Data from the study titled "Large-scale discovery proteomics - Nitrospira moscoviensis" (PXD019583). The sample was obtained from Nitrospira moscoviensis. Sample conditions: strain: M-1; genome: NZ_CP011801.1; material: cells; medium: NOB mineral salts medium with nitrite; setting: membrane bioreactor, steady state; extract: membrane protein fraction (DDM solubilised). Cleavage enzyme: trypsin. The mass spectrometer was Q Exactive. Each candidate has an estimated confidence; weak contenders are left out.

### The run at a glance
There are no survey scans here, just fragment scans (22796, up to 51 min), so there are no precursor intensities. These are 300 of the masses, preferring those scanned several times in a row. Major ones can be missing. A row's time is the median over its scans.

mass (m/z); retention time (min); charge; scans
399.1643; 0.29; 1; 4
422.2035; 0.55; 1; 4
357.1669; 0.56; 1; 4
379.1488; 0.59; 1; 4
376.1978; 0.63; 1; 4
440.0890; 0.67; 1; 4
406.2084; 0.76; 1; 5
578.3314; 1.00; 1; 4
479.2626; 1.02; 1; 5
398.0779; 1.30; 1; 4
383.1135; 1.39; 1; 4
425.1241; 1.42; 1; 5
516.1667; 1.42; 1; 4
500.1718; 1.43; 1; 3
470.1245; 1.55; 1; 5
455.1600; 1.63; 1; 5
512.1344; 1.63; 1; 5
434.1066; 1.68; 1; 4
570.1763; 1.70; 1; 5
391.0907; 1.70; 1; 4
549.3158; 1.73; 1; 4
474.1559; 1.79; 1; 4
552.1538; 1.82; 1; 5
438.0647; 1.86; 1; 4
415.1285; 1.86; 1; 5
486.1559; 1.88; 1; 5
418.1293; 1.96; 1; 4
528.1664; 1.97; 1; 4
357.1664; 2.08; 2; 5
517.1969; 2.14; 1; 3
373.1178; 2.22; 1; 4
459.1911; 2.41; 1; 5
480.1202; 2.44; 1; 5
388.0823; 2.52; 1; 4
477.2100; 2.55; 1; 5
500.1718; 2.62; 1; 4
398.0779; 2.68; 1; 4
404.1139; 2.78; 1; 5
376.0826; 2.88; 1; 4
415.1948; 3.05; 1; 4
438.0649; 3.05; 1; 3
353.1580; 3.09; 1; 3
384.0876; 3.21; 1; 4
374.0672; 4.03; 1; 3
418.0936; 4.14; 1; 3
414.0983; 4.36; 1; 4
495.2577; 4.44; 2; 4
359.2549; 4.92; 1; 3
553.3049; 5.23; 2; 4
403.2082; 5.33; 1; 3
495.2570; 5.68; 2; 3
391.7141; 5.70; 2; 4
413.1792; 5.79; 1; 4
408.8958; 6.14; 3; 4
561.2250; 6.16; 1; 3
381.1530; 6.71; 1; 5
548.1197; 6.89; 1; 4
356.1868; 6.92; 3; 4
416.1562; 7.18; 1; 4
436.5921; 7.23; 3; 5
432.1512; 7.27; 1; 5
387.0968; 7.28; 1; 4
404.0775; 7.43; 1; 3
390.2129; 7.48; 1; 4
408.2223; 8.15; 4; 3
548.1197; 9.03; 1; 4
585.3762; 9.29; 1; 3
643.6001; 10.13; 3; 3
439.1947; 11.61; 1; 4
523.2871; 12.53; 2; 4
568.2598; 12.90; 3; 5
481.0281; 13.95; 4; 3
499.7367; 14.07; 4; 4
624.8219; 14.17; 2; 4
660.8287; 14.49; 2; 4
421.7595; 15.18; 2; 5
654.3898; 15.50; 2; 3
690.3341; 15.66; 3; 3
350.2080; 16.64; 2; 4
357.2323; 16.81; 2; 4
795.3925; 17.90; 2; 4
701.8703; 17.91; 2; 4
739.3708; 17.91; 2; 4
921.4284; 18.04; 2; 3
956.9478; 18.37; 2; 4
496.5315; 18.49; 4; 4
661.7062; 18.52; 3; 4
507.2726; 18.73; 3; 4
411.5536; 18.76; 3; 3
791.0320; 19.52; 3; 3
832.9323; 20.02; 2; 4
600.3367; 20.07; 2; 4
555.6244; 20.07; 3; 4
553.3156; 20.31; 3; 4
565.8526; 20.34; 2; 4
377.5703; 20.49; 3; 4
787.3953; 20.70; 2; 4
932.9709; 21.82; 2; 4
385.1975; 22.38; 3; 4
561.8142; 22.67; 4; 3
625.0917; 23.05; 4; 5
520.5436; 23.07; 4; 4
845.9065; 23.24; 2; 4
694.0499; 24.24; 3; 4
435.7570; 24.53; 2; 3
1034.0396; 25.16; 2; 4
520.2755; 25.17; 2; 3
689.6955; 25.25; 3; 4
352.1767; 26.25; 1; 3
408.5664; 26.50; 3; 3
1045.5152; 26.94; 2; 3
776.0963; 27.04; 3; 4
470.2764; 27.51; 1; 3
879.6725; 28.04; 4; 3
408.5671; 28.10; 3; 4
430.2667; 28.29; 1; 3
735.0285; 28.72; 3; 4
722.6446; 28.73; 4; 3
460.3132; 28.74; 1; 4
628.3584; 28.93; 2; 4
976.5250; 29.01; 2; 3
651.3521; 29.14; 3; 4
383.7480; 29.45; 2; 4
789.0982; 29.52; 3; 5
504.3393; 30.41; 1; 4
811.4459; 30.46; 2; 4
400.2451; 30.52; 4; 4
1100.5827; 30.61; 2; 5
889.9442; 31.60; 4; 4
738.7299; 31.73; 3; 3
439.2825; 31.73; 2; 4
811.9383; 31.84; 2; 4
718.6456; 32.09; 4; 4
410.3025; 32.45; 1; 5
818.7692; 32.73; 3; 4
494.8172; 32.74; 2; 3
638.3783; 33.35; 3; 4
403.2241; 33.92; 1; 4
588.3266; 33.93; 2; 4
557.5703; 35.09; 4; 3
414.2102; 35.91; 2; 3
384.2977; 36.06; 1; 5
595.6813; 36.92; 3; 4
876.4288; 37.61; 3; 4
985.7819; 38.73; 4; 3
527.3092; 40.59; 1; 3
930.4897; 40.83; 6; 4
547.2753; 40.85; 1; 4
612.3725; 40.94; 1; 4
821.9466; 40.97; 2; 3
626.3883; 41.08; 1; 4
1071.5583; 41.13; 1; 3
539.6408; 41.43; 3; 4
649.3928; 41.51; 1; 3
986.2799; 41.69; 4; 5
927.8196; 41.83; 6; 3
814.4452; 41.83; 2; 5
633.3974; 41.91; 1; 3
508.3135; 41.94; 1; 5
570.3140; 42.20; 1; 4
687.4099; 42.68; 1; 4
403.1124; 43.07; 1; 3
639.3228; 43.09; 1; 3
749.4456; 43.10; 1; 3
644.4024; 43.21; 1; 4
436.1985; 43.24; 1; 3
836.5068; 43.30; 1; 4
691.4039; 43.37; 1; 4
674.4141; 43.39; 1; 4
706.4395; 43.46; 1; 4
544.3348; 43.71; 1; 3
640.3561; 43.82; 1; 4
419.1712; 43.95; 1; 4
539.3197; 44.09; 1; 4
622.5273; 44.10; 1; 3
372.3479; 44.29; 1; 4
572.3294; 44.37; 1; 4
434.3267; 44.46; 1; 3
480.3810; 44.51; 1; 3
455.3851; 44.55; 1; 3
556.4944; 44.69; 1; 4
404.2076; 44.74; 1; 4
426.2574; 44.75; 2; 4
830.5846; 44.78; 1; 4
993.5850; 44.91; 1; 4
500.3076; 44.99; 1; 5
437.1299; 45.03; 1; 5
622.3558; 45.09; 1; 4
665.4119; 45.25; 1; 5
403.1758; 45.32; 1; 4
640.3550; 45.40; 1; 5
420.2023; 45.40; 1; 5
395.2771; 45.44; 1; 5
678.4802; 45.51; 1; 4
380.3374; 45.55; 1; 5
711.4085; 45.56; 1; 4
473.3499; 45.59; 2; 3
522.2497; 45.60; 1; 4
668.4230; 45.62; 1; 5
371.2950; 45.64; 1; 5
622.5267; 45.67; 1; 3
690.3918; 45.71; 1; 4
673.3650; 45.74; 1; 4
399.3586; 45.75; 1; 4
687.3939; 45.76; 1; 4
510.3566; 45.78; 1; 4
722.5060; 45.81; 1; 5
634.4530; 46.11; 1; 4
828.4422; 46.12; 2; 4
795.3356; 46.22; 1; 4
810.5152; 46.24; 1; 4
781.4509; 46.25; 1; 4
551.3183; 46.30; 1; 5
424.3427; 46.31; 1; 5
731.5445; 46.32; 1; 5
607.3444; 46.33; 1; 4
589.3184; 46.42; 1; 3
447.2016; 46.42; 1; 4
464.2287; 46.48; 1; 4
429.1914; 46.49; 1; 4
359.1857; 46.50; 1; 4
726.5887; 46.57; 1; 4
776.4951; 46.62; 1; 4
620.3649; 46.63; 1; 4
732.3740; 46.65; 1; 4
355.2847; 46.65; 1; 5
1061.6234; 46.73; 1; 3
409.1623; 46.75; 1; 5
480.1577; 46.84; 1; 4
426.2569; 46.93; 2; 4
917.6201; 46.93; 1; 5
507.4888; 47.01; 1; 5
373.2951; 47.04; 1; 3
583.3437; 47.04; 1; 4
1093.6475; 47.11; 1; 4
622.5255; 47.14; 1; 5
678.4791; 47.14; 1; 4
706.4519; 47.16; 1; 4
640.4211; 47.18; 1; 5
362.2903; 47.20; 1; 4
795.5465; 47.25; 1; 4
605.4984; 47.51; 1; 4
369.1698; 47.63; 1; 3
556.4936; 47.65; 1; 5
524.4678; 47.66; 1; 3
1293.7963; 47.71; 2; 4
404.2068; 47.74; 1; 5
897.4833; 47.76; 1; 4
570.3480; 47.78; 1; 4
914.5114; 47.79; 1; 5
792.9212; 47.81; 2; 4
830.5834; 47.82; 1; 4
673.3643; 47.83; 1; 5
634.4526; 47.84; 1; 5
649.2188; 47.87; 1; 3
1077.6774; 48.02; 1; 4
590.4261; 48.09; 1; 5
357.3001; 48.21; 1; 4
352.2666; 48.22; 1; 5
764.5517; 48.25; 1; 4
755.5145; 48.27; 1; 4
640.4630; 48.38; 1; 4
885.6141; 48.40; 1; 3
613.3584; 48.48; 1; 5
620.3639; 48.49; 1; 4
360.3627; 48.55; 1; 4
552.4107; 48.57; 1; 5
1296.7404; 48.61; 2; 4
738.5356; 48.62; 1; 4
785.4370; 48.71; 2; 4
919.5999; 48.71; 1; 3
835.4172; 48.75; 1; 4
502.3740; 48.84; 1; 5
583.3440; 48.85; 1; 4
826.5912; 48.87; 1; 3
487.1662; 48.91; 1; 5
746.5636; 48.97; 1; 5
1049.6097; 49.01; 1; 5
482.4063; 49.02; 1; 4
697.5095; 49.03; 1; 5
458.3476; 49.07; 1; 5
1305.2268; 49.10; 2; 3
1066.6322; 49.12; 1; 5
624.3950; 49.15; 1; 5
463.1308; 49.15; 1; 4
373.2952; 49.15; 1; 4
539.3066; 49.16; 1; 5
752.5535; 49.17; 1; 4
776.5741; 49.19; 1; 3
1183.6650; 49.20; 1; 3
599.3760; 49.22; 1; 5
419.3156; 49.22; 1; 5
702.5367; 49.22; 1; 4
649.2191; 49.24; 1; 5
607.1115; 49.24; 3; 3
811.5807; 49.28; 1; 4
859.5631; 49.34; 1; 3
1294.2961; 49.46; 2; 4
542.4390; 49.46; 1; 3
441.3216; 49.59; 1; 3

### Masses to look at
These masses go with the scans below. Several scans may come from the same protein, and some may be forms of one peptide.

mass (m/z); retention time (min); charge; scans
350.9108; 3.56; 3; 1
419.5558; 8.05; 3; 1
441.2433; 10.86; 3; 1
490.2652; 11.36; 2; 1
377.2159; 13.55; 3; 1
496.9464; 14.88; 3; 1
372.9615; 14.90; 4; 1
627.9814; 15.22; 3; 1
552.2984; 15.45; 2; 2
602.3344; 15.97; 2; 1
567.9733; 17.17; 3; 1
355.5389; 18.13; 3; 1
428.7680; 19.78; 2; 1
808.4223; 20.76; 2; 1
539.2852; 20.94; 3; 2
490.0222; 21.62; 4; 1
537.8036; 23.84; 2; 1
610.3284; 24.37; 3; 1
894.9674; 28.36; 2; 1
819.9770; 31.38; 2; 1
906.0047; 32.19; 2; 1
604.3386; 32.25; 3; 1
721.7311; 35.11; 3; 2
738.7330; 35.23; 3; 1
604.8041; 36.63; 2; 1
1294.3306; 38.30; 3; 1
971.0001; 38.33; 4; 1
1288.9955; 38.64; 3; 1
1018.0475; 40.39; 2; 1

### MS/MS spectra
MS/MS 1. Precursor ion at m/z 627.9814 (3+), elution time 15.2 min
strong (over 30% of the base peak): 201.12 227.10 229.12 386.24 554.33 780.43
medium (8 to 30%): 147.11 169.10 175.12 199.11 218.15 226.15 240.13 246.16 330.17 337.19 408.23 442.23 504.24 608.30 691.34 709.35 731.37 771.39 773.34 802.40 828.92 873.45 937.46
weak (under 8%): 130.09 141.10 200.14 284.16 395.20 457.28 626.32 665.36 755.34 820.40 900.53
Assigned peaks: {"130.09": "y1-NH3", "141.10": "internal PA-CO", "147.11": "y1", "169.10": "internal PA", "199.11": "internal TP", "200.14": "y2-H2O", "201.12": "a2", "218.15": "y2", "226.15": "internal PK", "227.10": "internal PE", "229.12": "b2", "240.13": "internal APA", "330.17": "b3", "337.19": "internal PAPA", "386.24": "y4", "408.23": "internal PAPAA", "442.23": "internal TPKD", "457.28": "y5", "554.33": "y6", "626.32": "internal PKDTPS", "665.36": "y7-H2O", "771.39": "b7", "780.43": "y8", "937.46": "b9-H2O"}
Best candidate: DLTPKDTPSM(ox)PEPAPAAK
Posterior probability: 99%
Could also be: none
Probably co-isolated: VKQEREQLAANLEEAR, charge 3, m/z 628.67; its peaks: y1 175.12, y2 246.16, y4 504.24, y6 731.37, y7 802.40, y8 873.45

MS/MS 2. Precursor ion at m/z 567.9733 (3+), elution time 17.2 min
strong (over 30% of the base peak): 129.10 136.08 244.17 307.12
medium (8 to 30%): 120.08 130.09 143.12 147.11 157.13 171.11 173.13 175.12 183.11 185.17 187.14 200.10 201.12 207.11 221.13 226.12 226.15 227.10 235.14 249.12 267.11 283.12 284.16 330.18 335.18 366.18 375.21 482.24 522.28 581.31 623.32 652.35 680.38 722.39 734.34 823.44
Assigned peaks: {"120.08": "imm F", "129.10": "y1-H2O", "130.09": "y1-NH3", "147.11": "y1", "226.15": "y2-H2O", "244.17": "y2", "335.18": "b3-H2O", "366.18": "internal HEV", "375.21": "y3", "482.24": "b4", "522.28": "y4", "581.31": "b5", "623.32": "y5", "680.38": "b6", "722.39": "y6", "823.44": "y7"}
Best candidate: SKHEVVAQTVTFMPK
Posterior probability: 99%
Could also be: none

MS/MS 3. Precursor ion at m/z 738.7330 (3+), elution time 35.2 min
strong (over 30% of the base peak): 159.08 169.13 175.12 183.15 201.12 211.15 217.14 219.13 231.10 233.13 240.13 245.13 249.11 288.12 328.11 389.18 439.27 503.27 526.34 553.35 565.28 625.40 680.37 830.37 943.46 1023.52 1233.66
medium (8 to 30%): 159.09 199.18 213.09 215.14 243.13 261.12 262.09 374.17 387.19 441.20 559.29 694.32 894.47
Assigned peaks: {"231.10": "y2-H2O", "249.11": "y2", "262.09": "b2", "288.12": "y3-H2O", "328.11": "internal PDD", "387.19": "y4-H2O", "439.27": "b4-CH4SO", "441.20": "internal LPDD", "503.27": "b4", "830.37": "b7", "943.46": "b8"}
Best candidate: M(ox)NKLPDDIIEVGQKLVVGTE
Posterior probability: 90%
Could also be: none

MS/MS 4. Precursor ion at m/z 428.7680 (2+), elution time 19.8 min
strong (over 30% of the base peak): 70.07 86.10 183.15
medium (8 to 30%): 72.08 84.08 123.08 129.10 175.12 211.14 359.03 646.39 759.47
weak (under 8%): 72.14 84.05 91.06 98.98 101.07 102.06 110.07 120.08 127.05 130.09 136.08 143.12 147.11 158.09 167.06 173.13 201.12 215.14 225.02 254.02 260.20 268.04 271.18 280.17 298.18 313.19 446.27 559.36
Assigned peaks: {"70.07": "imm P", "86.10": "imm L/I", "158.09": "y1-NH3", "173.13": "internal LS-CO", "175.12": "y1", "183.15": "a2", "201.12": "internal LS", "211.14": "b2", "271.18": "y2-NH3", "280.17": "b3-H2O", "298.18": "b3", "446.27": "y4", "559.36": "y5", "646.39": "y6", "759.47": "y7"}
Best candidate: PLSISALR
Posterior probability: 85%
Could also be: none

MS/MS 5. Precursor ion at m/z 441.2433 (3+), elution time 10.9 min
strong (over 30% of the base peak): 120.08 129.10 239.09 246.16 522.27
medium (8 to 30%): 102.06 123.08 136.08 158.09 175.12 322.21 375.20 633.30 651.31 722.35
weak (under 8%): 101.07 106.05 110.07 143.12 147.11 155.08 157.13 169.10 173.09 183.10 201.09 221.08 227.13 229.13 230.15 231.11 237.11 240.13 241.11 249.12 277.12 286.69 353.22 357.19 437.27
Assigned peaks: {"102.06": "imm E", "120.08": "imm F", "158.09": "y1-NH3", "173.09": "internal AE-CO", "175.12": "y1", "201.09": "internal AE", "229.13": "y2-NH3", "230.15": "b2", "246.16": "y2", "249.12": "internal EF-CO", "277.12": "internal EF", "357.19": "y3-H2O", "375.20": "y3", "522.27": "y4", "633.30": "y5-H2O", "651.31": "y5", "722.35": "y6"}
Best candidate: TKKELAEFEAR
Posterior probability: 98%
Could also be: none

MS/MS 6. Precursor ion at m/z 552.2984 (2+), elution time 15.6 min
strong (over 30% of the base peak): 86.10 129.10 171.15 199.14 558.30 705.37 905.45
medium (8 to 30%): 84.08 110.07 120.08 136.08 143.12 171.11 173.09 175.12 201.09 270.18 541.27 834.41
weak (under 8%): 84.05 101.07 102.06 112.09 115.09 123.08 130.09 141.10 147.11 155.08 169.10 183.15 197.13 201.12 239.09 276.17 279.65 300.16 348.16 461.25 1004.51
Assigned peaks: {"84.05": "imm E-H2O", "102.06": "imm E", "112.09": "imm R-NH3", "120.08": "imm F", "141.10": "internal PA-CO", "143.12": "internal VA-CO", "169.10": "internal PA", "171.11": "internal VA", "171.15": "a2", "173.09": "internal AE-CO", "175.12": "y1", "199.14": "b2", "201.09": "internal AE", "270.18": "b3", "276.17": "y2", "279.65": "y5++", "300.16": "internal VAE", "348.16": "internal AEF", "461.25": "y4", "541.27": "y5-NH3", "558.30": "y5", "705.37": "y6", "834.41": "y7", "905.45": "y8", "1004.51": "y9"}
Best candidate: VVAEFPANTR
Posterior probability: 99%
Could also be: none

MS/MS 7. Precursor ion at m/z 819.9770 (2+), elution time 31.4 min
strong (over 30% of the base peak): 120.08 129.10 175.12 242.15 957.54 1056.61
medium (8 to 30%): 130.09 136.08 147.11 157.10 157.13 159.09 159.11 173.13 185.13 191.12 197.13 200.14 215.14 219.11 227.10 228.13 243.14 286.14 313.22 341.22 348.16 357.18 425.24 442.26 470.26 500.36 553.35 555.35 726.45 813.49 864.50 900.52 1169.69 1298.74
Assigned peaks: {"129.10": "internal GV-CO", "157.10": "internal GV", "157.13": "a2", "175.12": "y1", "185.13": "b2", "215.14": "internal EL-CO", "227.10": "internal PE", "228.13": "internal AGV", "242.15": "b3", "243.14": "internal EL", "286.14": "internal GVE", "313.22": "a4", "341.22": "b4", "357.18": "internal AGVE", "442.26": "a5", "470.26": "b5", "500.36": "y4", "726.45": "y6", "813.49": "y7", "900.52": "y8", "957.54": "y9", "1056.61": "y10", "1169.69": "y11", "1298.74": "y12"}
Best candidate: LAGVELVGSSPEILVR
Posterior probability: 99%
Could also be: none

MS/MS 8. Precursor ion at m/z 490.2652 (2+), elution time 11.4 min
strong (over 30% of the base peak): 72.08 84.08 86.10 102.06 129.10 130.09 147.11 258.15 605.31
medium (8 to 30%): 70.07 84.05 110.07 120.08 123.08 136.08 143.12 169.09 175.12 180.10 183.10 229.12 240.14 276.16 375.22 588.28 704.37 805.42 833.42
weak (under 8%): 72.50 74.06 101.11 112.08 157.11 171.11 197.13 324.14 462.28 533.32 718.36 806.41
Assigned peaks: {"72.08": "imm V", "84.05": "imm E-H2O", "84.08": "imm K-NH3", "86.10": "imm L/I", "101.11": "imm K", "102.06": "imm E", "129.10": "y1-H2O", "130.09": "y1-NH3", "136.08": "imm Y", "143.12": "internal GI-CO", "147.11": "y1", "171.11": "internal GI", "229.12": "internal ID", "258.15": "y2-H2O", "276.16": "y2", "375.22": "y3", "588.28": "b5-NH3", "605.31": "b5", "704.37": "b6", "805.42": "a7", "833.42": "b7"}
Best candidate: RYGIDVEK
Posterior probability: 90%
Could also be: none

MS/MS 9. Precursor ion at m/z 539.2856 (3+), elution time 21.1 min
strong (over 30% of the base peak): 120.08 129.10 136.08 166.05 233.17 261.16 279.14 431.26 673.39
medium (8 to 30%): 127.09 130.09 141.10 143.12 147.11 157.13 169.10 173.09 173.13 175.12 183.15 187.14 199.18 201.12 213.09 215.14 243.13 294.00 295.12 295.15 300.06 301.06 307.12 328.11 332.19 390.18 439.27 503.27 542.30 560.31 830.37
Assigned peaks: {"129.10": "y1-H2O", "130.09": "y1-NH3", "147.11": "y1", "243.13": "b4-H2O++", "328.11": "internal PDD", "332.19": "y3", "390.18": "b3", "431.26": "y4", "439.27": "b4-CH4SO", "503.27": "b4", "542.30": "y5-H2O", "560.31": "y5", "673.39": "y6", "830.37": "b7"}
Best candidate: M(ox)NKLPDDIIEVGQK
Posterior probability: 99%
Could also be: none

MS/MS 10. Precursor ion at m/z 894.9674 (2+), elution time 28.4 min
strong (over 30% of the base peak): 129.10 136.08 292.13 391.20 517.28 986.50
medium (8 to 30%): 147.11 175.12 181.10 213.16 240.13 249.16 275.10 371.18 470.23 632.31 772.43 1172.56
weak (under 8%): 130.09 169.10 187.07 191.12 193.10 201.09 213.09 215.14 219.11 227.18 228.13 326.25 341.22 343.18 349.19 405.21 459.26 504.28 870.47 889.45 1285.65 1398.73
Assigned peaks: {"129.10": "y1-H2O", "130.09": "y1-NH3", "136.08": "imm Y", "147.11": "y1", "169.10": "internal PA", "187.07": "internal GE", "213.09": "internal DP", "213.16": "internal VL", "227.18": "internal LL", "228.13": "internal QV", "240.13": "internal PAA", "275.10": "b2-NH3", "292.13": "b2", "326.25": "internal VLL", "341.22": "internal QVL", "349.19": "y3", "371.18": "internal PAAM", "391.20": "b3", "470.23": "internal PGVTD", "504.28": "b4", "517.28": "y5", "632.31": "y6", "889.45": "y9", "986.50": "y10", "1172.56": "y12", "1285.65": "y13", "1398.73": "y14"}
Best candidate: YQVLLGEPGVTDPAAMK
Posterior probability: 99%
Could also be: none

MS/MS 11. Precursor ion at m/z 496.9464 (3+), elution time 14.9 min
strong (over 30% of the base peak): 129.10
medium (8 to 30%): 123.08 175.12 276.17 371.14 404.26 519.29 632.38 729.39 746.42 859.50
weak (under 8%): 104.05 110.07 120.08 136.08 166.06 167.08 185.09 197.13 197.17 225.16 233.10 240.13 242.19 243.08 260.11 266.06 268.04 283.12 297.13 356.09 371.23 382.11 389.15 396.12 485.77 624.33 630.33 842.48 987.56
Assigned peaks: {"104.05": "imm M", "175.12": "y1", "225.16": "b2-NH3", "242.19": "b2", "260.11": "internal MQ", "276.17": "y2", "371.14": "internal EMQ-H2O", "371.23": "b3", "389.15": "internal EMQ", "404.26": "y3", "485.77": "b8++", "519.29": "y4", "624.33": "y10++", "630.33": "b5", "632.38": "y5", "729.39": "y6-NH3", "746.42": "y6", "842.48": "y7-NH3", "859.50": "y7", "987.56": "y8"}
Best candidate: LKEMQLNLDKTR
Posterior probability: 98%
Could also be: none

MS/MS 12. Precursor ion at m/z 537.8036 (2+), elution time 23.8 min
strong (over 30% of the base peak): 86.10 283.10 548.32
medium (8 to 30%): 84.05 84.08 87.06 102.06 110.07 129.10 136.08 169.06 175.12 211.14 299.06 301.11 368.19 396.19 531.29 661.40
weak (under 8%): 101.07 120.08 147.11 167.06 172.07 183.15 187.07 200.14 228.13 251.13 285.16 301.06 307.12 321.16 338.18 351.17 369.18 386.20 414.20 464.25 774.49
Assigned peaks: {"84.05": "imm E-H2O", "86.10": "imm L/I", "87.06": "imm N", "102.06": "a1", "136.08": "imm Y", "169.06": "b2-H2O", "172.07": "internal GN", "175.12": "y1", "183.15": "internal IP-CO", "187.07": "b2", "200.14": "internal NL-CO", "211.14": "internal IP", "228.13": "internal NL", "283.10": "b3-H2O", "285.16": "internal GNL", "301.11": "b3", "321.16": "y2-NH3", "338.18": "y2", "386.20": "a4", "396.19": "b4-H2O", "414.20": "b4", "531.29": "y4-NH3", "548.32": "y4", "661.40": "y5", "774.49": "y6"}
Best candidate: EGNLIPLYR
Posterior probability: 99%
Could also be: none

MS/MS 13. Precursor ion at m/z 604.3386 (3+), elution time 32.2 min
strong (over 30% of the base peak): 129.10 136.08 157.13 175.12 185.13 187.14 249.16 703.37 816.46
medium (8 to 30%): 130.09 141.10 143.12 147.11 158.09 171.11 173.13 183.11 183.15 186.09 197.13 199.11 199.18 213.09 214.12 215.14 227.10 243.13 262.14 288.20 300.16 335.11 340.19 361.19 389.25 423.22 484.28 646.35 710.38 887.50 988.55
Assigned peaks: {"143.12": "internal LG-CO", "157.13": "a2", "158.09": "y1-NH3", "171.11": "internal LG", "175.12": "y1", "185.13": "b2", "186.09": "internal GQ", "187.14": "internal LT-CO", "197.13": "internal LT-H2O", "199.11": "internal PE-CO", "213.09": "internal DP", "215.14": "internal LT", "227.10": "internal PE", "243.13": "internal EL", "288.20": "y2", "300.16": "internal IAD", "340.19": "internal PEL", "389.25": "y3", "484.28": "b5", "646.35": "y5", "703.37": "y6", "710.38": "b7", "816.46": "y7", "887.50": "y8", "988.55": "y9"}
Best candidate: IAIADPELTALGQETIR
Posterior probability: 99%
Could also be: none

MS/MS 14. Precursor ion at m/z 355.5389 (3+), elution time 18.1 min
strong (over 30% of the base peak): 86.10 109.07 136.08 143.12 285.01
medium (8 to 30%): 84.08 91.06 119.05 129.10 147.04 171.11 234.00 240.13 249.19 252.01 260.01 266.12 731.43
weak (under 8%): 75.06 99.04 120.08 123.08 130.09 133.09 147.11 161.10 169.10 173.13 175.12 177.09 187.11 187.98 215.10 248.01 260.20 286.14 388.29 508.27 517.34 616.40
Assigned peaks: {"84.08": "imm K-NH3", "86.10": "imm L/I", "129.10": "y1-H2O", "130.09": "y1-NH3", "136.08": "imm Y", "147.11": "y1", "260.20": "y2", "286.14": "internal GID", "388.29": "y3", "517.34": "y4", "616.40": "y5", "731.43": "y6"}
Best candidate: YGIDVEKLK
Posterior probability: 99%
Could also be: none

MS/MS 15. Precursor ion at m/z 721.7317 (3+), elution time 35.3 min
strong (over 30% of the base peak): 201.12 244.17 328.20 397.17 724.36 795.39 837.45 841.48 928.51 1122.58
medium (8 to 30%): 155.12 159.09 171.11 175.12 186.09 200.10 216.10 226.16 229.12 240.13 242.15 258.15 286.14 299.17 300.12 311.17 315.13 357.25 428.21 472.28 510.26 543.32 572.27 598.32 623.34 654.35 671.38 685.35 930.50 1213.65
Assigned peaks: {"171.11": "internal LG", "200.10": "internal QA", "201.12": "internal LS", "226.16": "y2-H2O", "229.12": "internal DL", "240.13": "b2-NH3", "242.15": "internal LQ", "244.17": "y2", "258.15": "internal LSG", "286.14": "internal LGD", "299.17": "internal GLQ", "300.12": "internal PSD", "311.17": "b3-NH3", "315.13": "internal QAD", "328.20": "b3", "357.25": "y3", "397.17": "internal PPSD", "428.21": "internal LQAD", "472.28": "y4", "510.26": "internal PPSDL", "543.32": "y5", "598.32": "y12-H2O++", "623.34": "internal PPSDLL", "654.35": "y6-NH3", "671.38": "y6", "724.36": "b7", "837.45": "b8", "841.48": "y8", "928.51": "y9", "1122.58": "b11", "1213.65": "y12"}
Best candidate: KQAPPSDLLGDLSGLQADLPK
Posterior probability: 99%
Could also be: none

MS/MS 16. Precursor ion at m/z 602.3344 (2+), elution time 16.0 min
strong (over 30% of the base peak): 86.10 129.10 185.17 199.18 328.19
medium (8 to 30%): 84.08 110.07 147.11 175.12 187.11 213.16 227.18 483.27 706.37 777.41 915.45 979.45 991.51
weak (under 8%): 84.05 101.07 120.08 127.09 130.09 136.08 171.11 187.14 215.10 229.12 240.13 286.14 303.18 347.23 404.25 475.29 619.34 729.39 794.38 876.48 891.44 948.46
Assigned peaks: {"84.08": "imm K-NH3", "86.10": "imm L/I", "129.10": "y1-H2O", "130.09": "y1-NH3", "147.11": "y1", "171.11": "internal VA", "185.17": "a2", "187.11": "internal DV-CO", "213.16": "b2", "215.10": "internal DV", "229.12": "internal ID", "286.14": "internal DVA", "328.19": "b3", "347.23": "y3", "404.25": "y4", "475.29": "y5", "619.34": "y7", "706.37": "y8", "777.41": "y9", "876.48": "y10", "991.51": "y11"}
Best candidate: VIDVASGSAGSIK
Posterior probability: 99%
Could also be: none

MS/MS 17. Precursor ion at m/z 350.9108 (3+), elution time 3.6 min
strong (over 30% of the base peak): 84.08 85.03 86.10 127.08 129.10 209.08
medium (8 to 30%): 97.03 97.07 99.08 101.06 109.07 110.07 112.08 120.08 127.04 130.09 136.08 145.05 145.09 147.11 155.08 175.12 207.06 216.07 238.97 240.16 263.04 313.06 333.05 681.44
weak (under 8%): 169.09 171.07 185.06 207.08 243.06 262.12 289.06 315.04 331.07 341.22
Assigned peaks: {"84.08": "imm K-NH3", "86.10": "imm L/I", "129.10": "y1-H2O", "130.09": "y1-NH3", "147.11": "y1", "341.22": "y6++", "681.44": "y6"}
Best candidate: LKKPLRPAK
Posterior probability: 90%
Could also be: none

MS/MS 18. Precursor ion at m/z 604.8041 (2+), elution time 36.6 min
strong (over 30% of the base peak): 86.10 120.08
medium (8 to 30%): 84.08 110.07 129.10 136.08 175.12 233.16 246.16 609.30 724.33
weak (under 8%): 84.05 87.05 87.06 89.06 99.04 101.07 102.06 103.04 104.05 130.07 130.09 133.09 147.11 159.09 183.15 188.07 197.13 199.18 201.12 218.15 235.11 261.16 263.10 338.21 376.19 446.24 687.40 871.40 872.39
Assigned peaks: {"84.05": "a1", "86.10": "imm L/I", "101.07": "imm Q", "102.06": "imm E", "120.08": "imm F", "136.08": "imm Y", "175.12": "y1", "197.13": "a2", "233.16": "internal LF-CO", "235.11": "internal YA", "246.16": "y2", "261.16": "internal LF", "263.10": "internal FD", "338.21": "b3", "376.19": "internal LFD", "446.24": "y4", "609.30": "y5", "724.33": "y6", "871.40": "y7"}
Best candidate: (pyro)-QILFDYAEAR
Posterior probability: 99%
Could also be: none

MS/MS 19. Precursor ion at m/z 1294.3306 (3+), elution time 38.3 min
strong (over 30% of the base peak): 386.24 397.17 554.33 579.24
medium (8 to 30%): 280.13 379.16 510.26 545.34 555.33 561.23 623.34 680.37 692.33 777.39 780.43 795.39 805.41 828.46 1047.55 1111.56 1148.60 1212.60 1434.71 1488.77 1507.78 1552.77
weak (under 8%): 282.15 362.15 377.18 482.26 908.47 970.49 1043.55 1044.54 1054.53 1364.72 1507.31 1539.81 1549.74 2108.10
Compared with scan 1, this peptide measures about 1999.05 Da heavier. The peaks in common include that scan's y4, y6 and y8.
Assigned peaks: {"280.13": "b3", "282.15": "internal PPS", "377.18": "b4", "386.24": "y4", "397.17": "internal PPSD", "510.26": "internal PPSDL", "554.33": "y6", "561.23": "b6-H2O", "579.24": "b6", "623.34": "internal PPSDLL", "692.33": "b7", "780.43": "y8", "805.41": "b8", "1047.55": "y11-CH4SO", "1111.56": "y11", "1148.60": "y12-CH4SO", "1212.60": "y12", "1488.77": "y15-CH4SO", "1552.77": "y15"}
Best candidate: (pyro)-QAPPSDLLGDLSGLQADLPKDLTPKDTPSM(ox)PEPAPAAK
Posterior probability: 90%
Could also be: none

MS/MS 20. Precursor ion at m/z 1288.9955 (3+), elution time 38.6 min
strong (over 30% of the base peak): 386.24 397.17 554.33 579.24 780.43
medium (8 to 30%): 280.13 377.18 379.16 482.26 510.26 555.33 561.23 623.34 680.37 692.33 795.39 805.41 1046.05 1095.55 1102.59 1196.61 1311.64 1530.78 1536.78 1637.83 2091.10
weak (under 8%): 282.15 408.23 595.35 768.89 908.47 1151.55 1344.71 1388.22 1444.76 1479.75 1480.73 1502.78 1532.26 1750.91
Compared with scan 19, this peptide measures about 16.01 Da lighter. The peaks in common include scan 19's b3, b4, b6, b7, b8, y4, y6 and y8. Moved by the same mass: scan 19's y11 to 1095.55, y12 to 1196.61, y15 to 1536.78.
Assigned peaks: {"280.13": "b3", "282.15": "internal PPS", "377.18": "b4", "386.24": "y4", "397.17": "internal PPSD", "408.23": "internal PAPAA", "510.26": "internal PPSDL", "554.33": "y6", "561.23": "b6-H2O", "579.24": "b6", "623.34": "internal PPSDLL", "692.33": "b7", "768.89": "y15++", "780.43": "y8", "805.41": "b8", "1046.05": "y20++", "1095.55": "y11", "1102.59": "y21++", "1196.61": "y12", "1311.64": "y13", "1344.71": "y26++", "1388.22": "y27++", "1444.76": "y28++", "1530.78": "y30++", "1536.78": "y15", "1637.83": "y16", "1750.91": "y17", "2091.10": "y20"}
Best candidate: (pyro)-QAPPSDLLGDLSGLQADLPKDLTPKDTPSMPEPAPAAK
Posterior probability: 99%
Could also be: none

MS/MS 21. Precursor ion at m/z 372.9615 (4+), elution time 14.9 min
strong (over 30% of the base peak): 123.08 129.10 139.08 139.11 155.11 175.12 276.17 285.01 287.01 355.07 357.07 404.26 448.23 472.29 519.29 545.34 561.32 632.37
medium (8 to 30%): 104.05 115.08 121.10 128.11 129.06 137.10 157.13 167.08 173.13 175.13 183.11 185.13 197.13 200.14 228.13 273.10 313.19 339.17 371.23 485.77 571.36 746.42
The same neutral mass as scan 11, at another charge and at about the same time. Shared peaks include that scan's b3, b8++, y1, y2, y3, y4, y5 and y6.
Assigned peaks: {"104.05": "imm M", "175.12": "y1", "276.17": "y2", "371.23": "b3", "404.26": "y3", "485.77": "b8++", "519.29": "y4", "632.37": "y5", "746.42": "y6"}
Best candidate: LKEMQLNLDKTR
Posterior probability: 99%
Could also be: none

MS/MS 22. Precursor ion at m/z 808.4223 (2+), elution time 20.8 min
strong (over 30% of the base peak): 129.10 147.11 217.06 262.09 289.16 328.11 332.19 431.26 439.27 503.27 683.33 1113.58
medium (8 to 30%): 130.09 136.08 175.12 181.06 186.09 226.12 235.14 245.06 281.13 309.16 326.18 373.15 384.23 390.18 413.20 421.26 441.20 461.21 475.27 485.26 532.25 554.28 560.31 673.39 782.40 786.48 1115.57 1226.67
Same neutral mass as scan 9, at another charge and at about the same time. The peaks in common include scan 9's b3, b4, y1, y3, y4, y5 and y6.
Assigned peaks: {"129.10": "y1-H2O", "130.09": "y1-NH3", "147.11": "y1", "186.09": "internal GQ", "245.06": "b2-NH3", "262.09": "b2", "326.18": "b3-CH4SO", "328.11": "internal PDD", "332.19": "y3", "373.15": "b3-NH3", "390.18": "b3", "431.26": "y4", "439.27": "b4-CH4SO", "441.20": "internal LPDD", "475.27": "a4", "485.26": "b4-H2O", "503.27": "b4", "554.28": "internal PDDII", "560.31": "y5", "673.39": "y6", "683.33": "internal PDDIIE", "786.48": "y7", "1113.58": "y10", "1226.67": "y11"}
Best candidate: M(ox)NKLPDDIIEVGQK
Posterior probability: 99%
Could also be: none

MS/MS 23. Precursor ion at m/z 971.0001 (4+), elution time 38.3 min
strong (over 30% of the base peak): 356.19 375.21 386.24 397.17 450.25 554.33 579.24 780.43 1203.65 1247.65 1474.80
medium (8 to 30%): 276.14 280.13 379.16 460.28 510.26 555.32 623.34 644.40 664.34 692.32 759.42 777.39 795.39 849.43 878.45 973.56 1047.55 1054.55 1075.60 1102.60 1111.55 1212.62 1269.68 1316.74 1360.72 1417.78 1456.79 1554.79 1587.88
The same neutral mass as scan 19, at another charge and at about the same time. The peaks in common include that scan's b3, b6, b7, y4, y6, y8 and y11.
Assigned peaks: {"280.13": "b3", "386.24": "y4", "554.33": "y6", "579.24": "b6", "664.34": "a7", "692.32": "b7", "780.43": "y8", "1047.55": "y11-CH4SO", "1111.55": "y11"}
Best candidate: (pyro)-QAPPSDLLGDLSGLQADLPKDLTPKDTPSM(ox)PEPAPAAK
Posterior probability: 60%
Could also be: none

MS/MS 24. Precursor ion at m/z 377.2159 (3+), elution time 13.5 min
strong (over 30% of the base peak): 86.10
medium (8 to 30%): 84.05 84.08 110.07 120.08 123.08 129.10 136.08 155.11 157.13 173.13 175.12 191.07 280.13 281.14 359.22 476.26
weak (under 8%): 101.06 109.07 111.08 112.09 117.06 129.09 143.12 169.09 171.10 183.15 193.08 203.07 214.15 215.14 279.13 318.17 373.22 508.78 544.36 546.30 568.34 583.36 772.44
Assigned peaks: {"84.05": "imm E-H2O", "84.08": "imm K-NH3", "86.10": "imm L/I", "112.09": "imm R-NH3", "175.12": "y1"}
Best candidate: KELRAIEDR
Posterior probability: 35%
Could also be: IARLDGDTLR (5%)
The evidence is split between these peptides.

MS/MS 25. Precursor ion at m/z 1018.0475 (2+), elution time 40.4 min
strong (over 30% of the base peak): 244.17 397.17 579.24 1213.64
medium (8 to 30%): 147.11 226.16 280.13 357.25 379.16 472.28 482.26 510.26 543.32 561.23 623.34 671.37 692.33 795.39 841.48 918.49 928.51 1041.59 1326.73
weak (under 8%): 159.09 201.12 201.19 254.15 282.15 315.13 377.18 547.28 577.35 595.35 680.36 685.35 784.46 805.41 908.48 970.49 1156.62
Relative to scan 15, the neutral mass is about 128.09 Da lighter. Shared peaks include scan 15's y2, y3, y4, y5, y6, y8, y9 and y12.
Assigned peaks: {"147.11": "y1", "201.12": "internal LS", "226.16": "y2-H2O", "244.17": "y2", "280.13": "b3-NH3", "282.15": "internal PPS", "315.13": "internal QAD", "357.25": "y3", "377.18": "b4-NH3", "397.17": "internal PPSD", "472.28": "y4", "510.26": "internal PPSDL", "543.32": "y5", "579.24": "b6-NH3", "623.34": "internal PPSDLL", "671.37": "y6", "692.33": "b7-NH3", "784.46": "y7", "805.41": "b8-NH3", "841.48": "y8", "918.49": "y18++", "928.51": "y9", "1041.59": "y10", "1156.62": "y11", "1213.64": "y12", "1326.73": "y13"}
Best candidate: QAPPSDLLGDLSGLQADLPK
Posterior probability: 90%
Could also be: none

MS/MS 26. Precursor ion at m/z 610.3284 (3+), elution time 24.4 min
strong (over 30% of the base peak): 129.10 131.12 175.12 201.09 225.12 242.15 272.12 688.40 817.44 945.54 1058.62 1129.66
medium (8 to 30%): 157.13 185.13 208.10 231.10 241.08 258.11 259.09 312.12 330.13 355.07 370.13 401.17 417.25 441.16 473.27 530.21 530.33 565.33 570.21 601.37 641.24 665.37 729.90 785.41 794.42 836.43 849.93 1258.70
Assigned peaks: {"157.13": "internal AI-CO", "175.12": "y1", "185.13": "internal AI", "201.09": "internal EA", "225.12": "b2-NH3", "231.10": "internal EE-CO", "241.08": "internal EE-H2O", "242.15": "b2", "258.11": "internal QE", "259.09": "internal EE", "272.12": "internal AEA", "312.12": "internal EEA-H2O", "330.13": "internal EEA", "401.17": "internal EAEA", "417.25": "y3", "473.27": "y8++", "530.33": "y4", "565.33": "y10++", "601.37": "y5", "665.37": "y12++", "688.40": "y6", "729.90": "y13++", "785.41": "y14-H2O++", "794.42": "y14++", "817.44": "y7", "849.93": "y15-NH3++", "945.54": "y8", "1058.62": "y9", "1129.66": "y10", "1258.70": "y11"}
Best candidate: LQEEAEAIKESALLER
Posterior probability: 99%
Could also be: none

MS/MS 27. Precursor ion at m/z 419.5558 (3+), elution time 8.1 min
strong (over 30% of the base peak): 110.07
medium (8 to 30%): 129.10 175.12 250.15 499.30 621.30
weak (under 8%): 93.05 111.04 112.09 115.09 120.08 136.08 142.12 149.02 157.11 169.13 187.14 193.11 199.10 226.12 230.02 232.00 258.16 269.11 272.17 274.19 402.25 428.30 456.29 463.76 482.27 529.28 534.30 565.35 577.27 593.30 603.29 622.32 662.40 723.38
Assigned peaks: {"110.07": "imm H", "112.09": "imm R-NH3", "120.08": "imm F", "157.11": "y1-H2O", "175.12": "y1", "226.12": "internal PQ", "250.15": "y4++", "274.19": "y2", "402.25": "y3", "482.27": "y4-NH3", "499.30": "y4", "603.29": "b5-H2O", "621.30": "b5"}
Best candidate: RFESTHPQVR
Posterior probability: 99%
Could also be: none

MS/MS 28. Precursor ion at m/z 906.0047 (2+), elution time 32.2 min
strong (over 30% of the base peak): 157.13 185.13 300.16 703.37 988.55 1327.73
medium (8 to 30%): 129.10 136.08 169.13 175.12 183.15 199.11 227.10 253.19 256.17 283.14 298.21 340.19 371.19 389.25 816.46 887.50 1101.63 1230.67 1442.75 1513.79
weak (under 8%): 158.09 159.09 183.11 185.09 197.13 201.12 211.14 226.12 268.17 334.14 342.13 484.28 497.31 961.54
Same neutral mass as scan 13, in a different charge state and at about the same time. The peaks in common include scan 13's b2, b5, y1, y3, y6, y7, y8 and y9.
Assigned peaks: {"157.13": "a2", "158.09": "y1-NH3", "175.12": "y1", "185.13": "b2", "199.11": "internal PE-CO", "227.10": "internal PE", "256.17": "internal AIA", "298.21": "b3", "300.16": "internal IAD", "340.19": "internal PEL", "342.13": "internal DPE", "371.19": "internal AIAD", "389.25": "y3", "484.28": "b5", "703.37": "y6", "816.46": "y7", "887.50": "y8", "988.55": "y9", "1101.63": "y10", "1230.67": "y11", "1327.73": "y12", "1442.75": "y13", "1513.79": "y14"}
Best candidate: IAIADPELTALGQETIR
Posterior probability: 99%
Could also be: none

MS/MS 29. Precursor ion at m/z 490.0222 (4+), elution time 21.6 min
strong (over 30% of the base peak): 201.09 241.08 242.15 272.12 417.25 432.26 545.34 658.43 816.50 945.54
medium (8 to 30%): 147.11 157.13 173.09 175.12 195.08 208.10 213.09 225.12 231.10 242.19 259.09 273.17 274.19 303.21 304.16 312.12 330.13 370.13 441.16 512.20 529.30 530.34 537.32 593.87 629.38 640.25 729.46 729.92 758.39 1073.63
Compared with scan 26, the neutral mass is about 128.10 Da heavier. Shared peaks include that scan's b2. Shifted by that mass: scan 26's y1 to 303.21 (y2 here), y3 to 545.34 (y4 here), y4 to 658.43 (y5 here), y5 to 729.46 (y6 here), y6 to 816.50 (y7 here).
Assigned peaks: {"147.11": "y1", "173.09": "internal EA-CO", "201.09": "internal EA", "225.12": "b2-NH3", "231.10": "internal EE-CO", "241.08": "internal EE-H2O", "242.15": "b2", "242.19": "internal IK", "259.09": "internal EE", "272.12": "internal AEA", "273.17": "y4++", "303.21": "y2", "312.12": "internal EEA-H2O", "330.13": "internal EEA", "432.26": "y3", "537.32": "y9++", "545.34": "y4", "593.87": "y10++", "629.38": "y11++", "658.43": "y5", "729.46": "y6", "816.50": "y7", "945.54": "y8", "1073.63": "y9"}
Best candidate: LQEEAEAIKESALLERK
Posterior probability: 99%
Could also be: none

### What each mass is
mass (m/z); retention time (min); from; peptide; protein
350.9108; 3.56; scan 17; LKKPLRPAK; trpE
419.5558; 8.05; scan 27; RFESTHPQVR; Putative Molybdate ABC transporter, periplasmic binding protein (A0A0K2GAG1)
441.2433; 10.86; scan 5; TKKELAEFEAR; LysM domain-containing protein (A0A0K2GCW8)
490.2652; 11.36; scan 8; RYGIDVEK; LysM domain-containing protein (A0A0K2GCW8)
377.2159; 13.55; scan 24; KELRAIEDR (only a guess); -
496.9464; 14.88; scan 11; LKEMQLNLDKTR; Periplasmic heavy metal sensor (A0A0K2GH25)
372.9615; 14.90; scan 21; LKEMQLNLDKTR; Periplasmic heavy metal sensor (A0A0K2GH25)
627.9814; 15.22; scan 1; DLTPKDTPSM(ox)PEPAPAAK; LysM domain-containing protein (A0A0K2GCW8)
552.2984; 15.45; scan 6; VVAEFPANTR; DUF6754 domain-containing protein (A0A0K2GFG0)
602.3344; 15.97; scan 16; VIDVASGSAGSIK; Putative Molybdate ABC transporter, periplasmic binding protein (A0A0K2GAG1)
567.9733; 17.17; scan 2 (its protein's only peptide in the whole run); SKHEVVAQTVTFMPK; ssb (rests on one peptide)
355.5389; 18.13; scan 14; YGIDVEKLK; LysM domain-containing protein (A0A0K2GCW8)
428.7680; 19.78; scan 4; PLSISALR; Uncharacterized protein (A0A0K2GIZ3)
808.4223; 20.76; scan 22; M(ox)NKLPDDIIEVGQK; LysM domain-containing protein (A0A0K2GCW8)
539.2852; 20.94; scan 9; M(ox)NKLPDDIIEVGQK; LysM domain-containing protein (A0A0K2GCW8)
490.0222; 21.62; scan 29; LQEEAEAIKESALLERK; LysM domain-containing protein (A0A0K2GCW8)
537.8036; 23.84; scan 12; EGNLIPLYR; trpE
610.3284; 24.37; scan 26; LQEEAEAIKESALLER; LysM domain-containing protein (A0A0K2GCW8)
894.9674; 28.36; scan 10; YQVLLGEPGVTDPAAMK; DUF6754 domain-containing protein (A0A0K2GFG0)
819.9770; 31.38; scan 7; LAGVELVGSSPEILVR; trpE
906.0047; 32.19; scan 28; IAIADPELTALGQETIR; Putative Molybdate ABC transporter, periplasmic binding protein (A0A0K2GAG1)
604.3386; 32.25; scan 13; IAIADPELTALGQETIR; Putative Molybdate ABC transporter, periplasmic binding protein (A0A0K2GAG1)
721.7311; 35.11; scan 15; KQAPPSDLLGDLSGLQADLPK; LysM domain-containing protein (A0A0K2GCW8)
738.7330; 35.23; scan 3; M(ox)NKLPDDIIEVGQKLVVGTE; LysM domain-containing protein (A0A0K2GCW8)
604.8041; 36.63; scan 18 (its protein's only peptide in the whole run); (pyro)-QILFDYAEAR; Putative Heavy metal efflux system, outer membrane lipoprotein (A0A0K2GEK0) (rests on one peptide)
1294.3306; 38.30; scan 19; (pyro)-QAPPSDLLGDLSGLQADLPKDLTPKDTPSM(ox)PEPAPAAK; LysM domain-containing protein (A0A0K2GCW8)
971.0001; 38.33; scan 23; (pyro)-QAPPSDLLGDLSGLQADLPKDLTPKDTPSM(ox)PEPAPAAK (uncertain); LysM domain-containing protein (A0A0K2GCW8), if the peptide is right
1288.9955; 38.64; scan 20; (pyro)-QAPPSDLLGDLSGLQADLPKDLTPKDTPSMPEPAPAAK; LysM domain-containing protein (A0A0K2GCW8)
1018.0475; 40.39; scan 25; QAPPSDLLGDLSGLQADLPK; LysM domain-containing protein (A0A0K2GCW8)

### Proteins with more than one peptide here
- Scans 1, 3, 5, 8, 9, 14, 15, 19, 20, 22, 25, 26 and 29: 11 peptides of LysM domain-containing protein (NITMOv2_2298, A0A0K2GCW8). These scans cover residues 70-80, 98-114, 130-168, 188-197 and 199-218 of its 218 residues. Scan 23 may belong here too.
- Scans 6 and 10: 2 peptides of DUF6754 domain-containing protein (NITMOv2_3300, A0A0K2GFG0). These scans cover residues 62-88 of its 413 residues.
- Scans 7, 12 and 17: 3 peptides of Anthranilate synthase component 1 (trpE, A0A0K2GCN8). These scans cover residues 19-27, 205-213 and 286-301 of its 498 residues.
- Scans 13, 16, 27 and 28: 3 peptides of Putative Molybdate ABC transporter, periplasmic binding protein (NITMOv2_1526, A0A0K2GAG1). These scans cover residues 65-74, 164-180 and 232-244 of its 294 residues.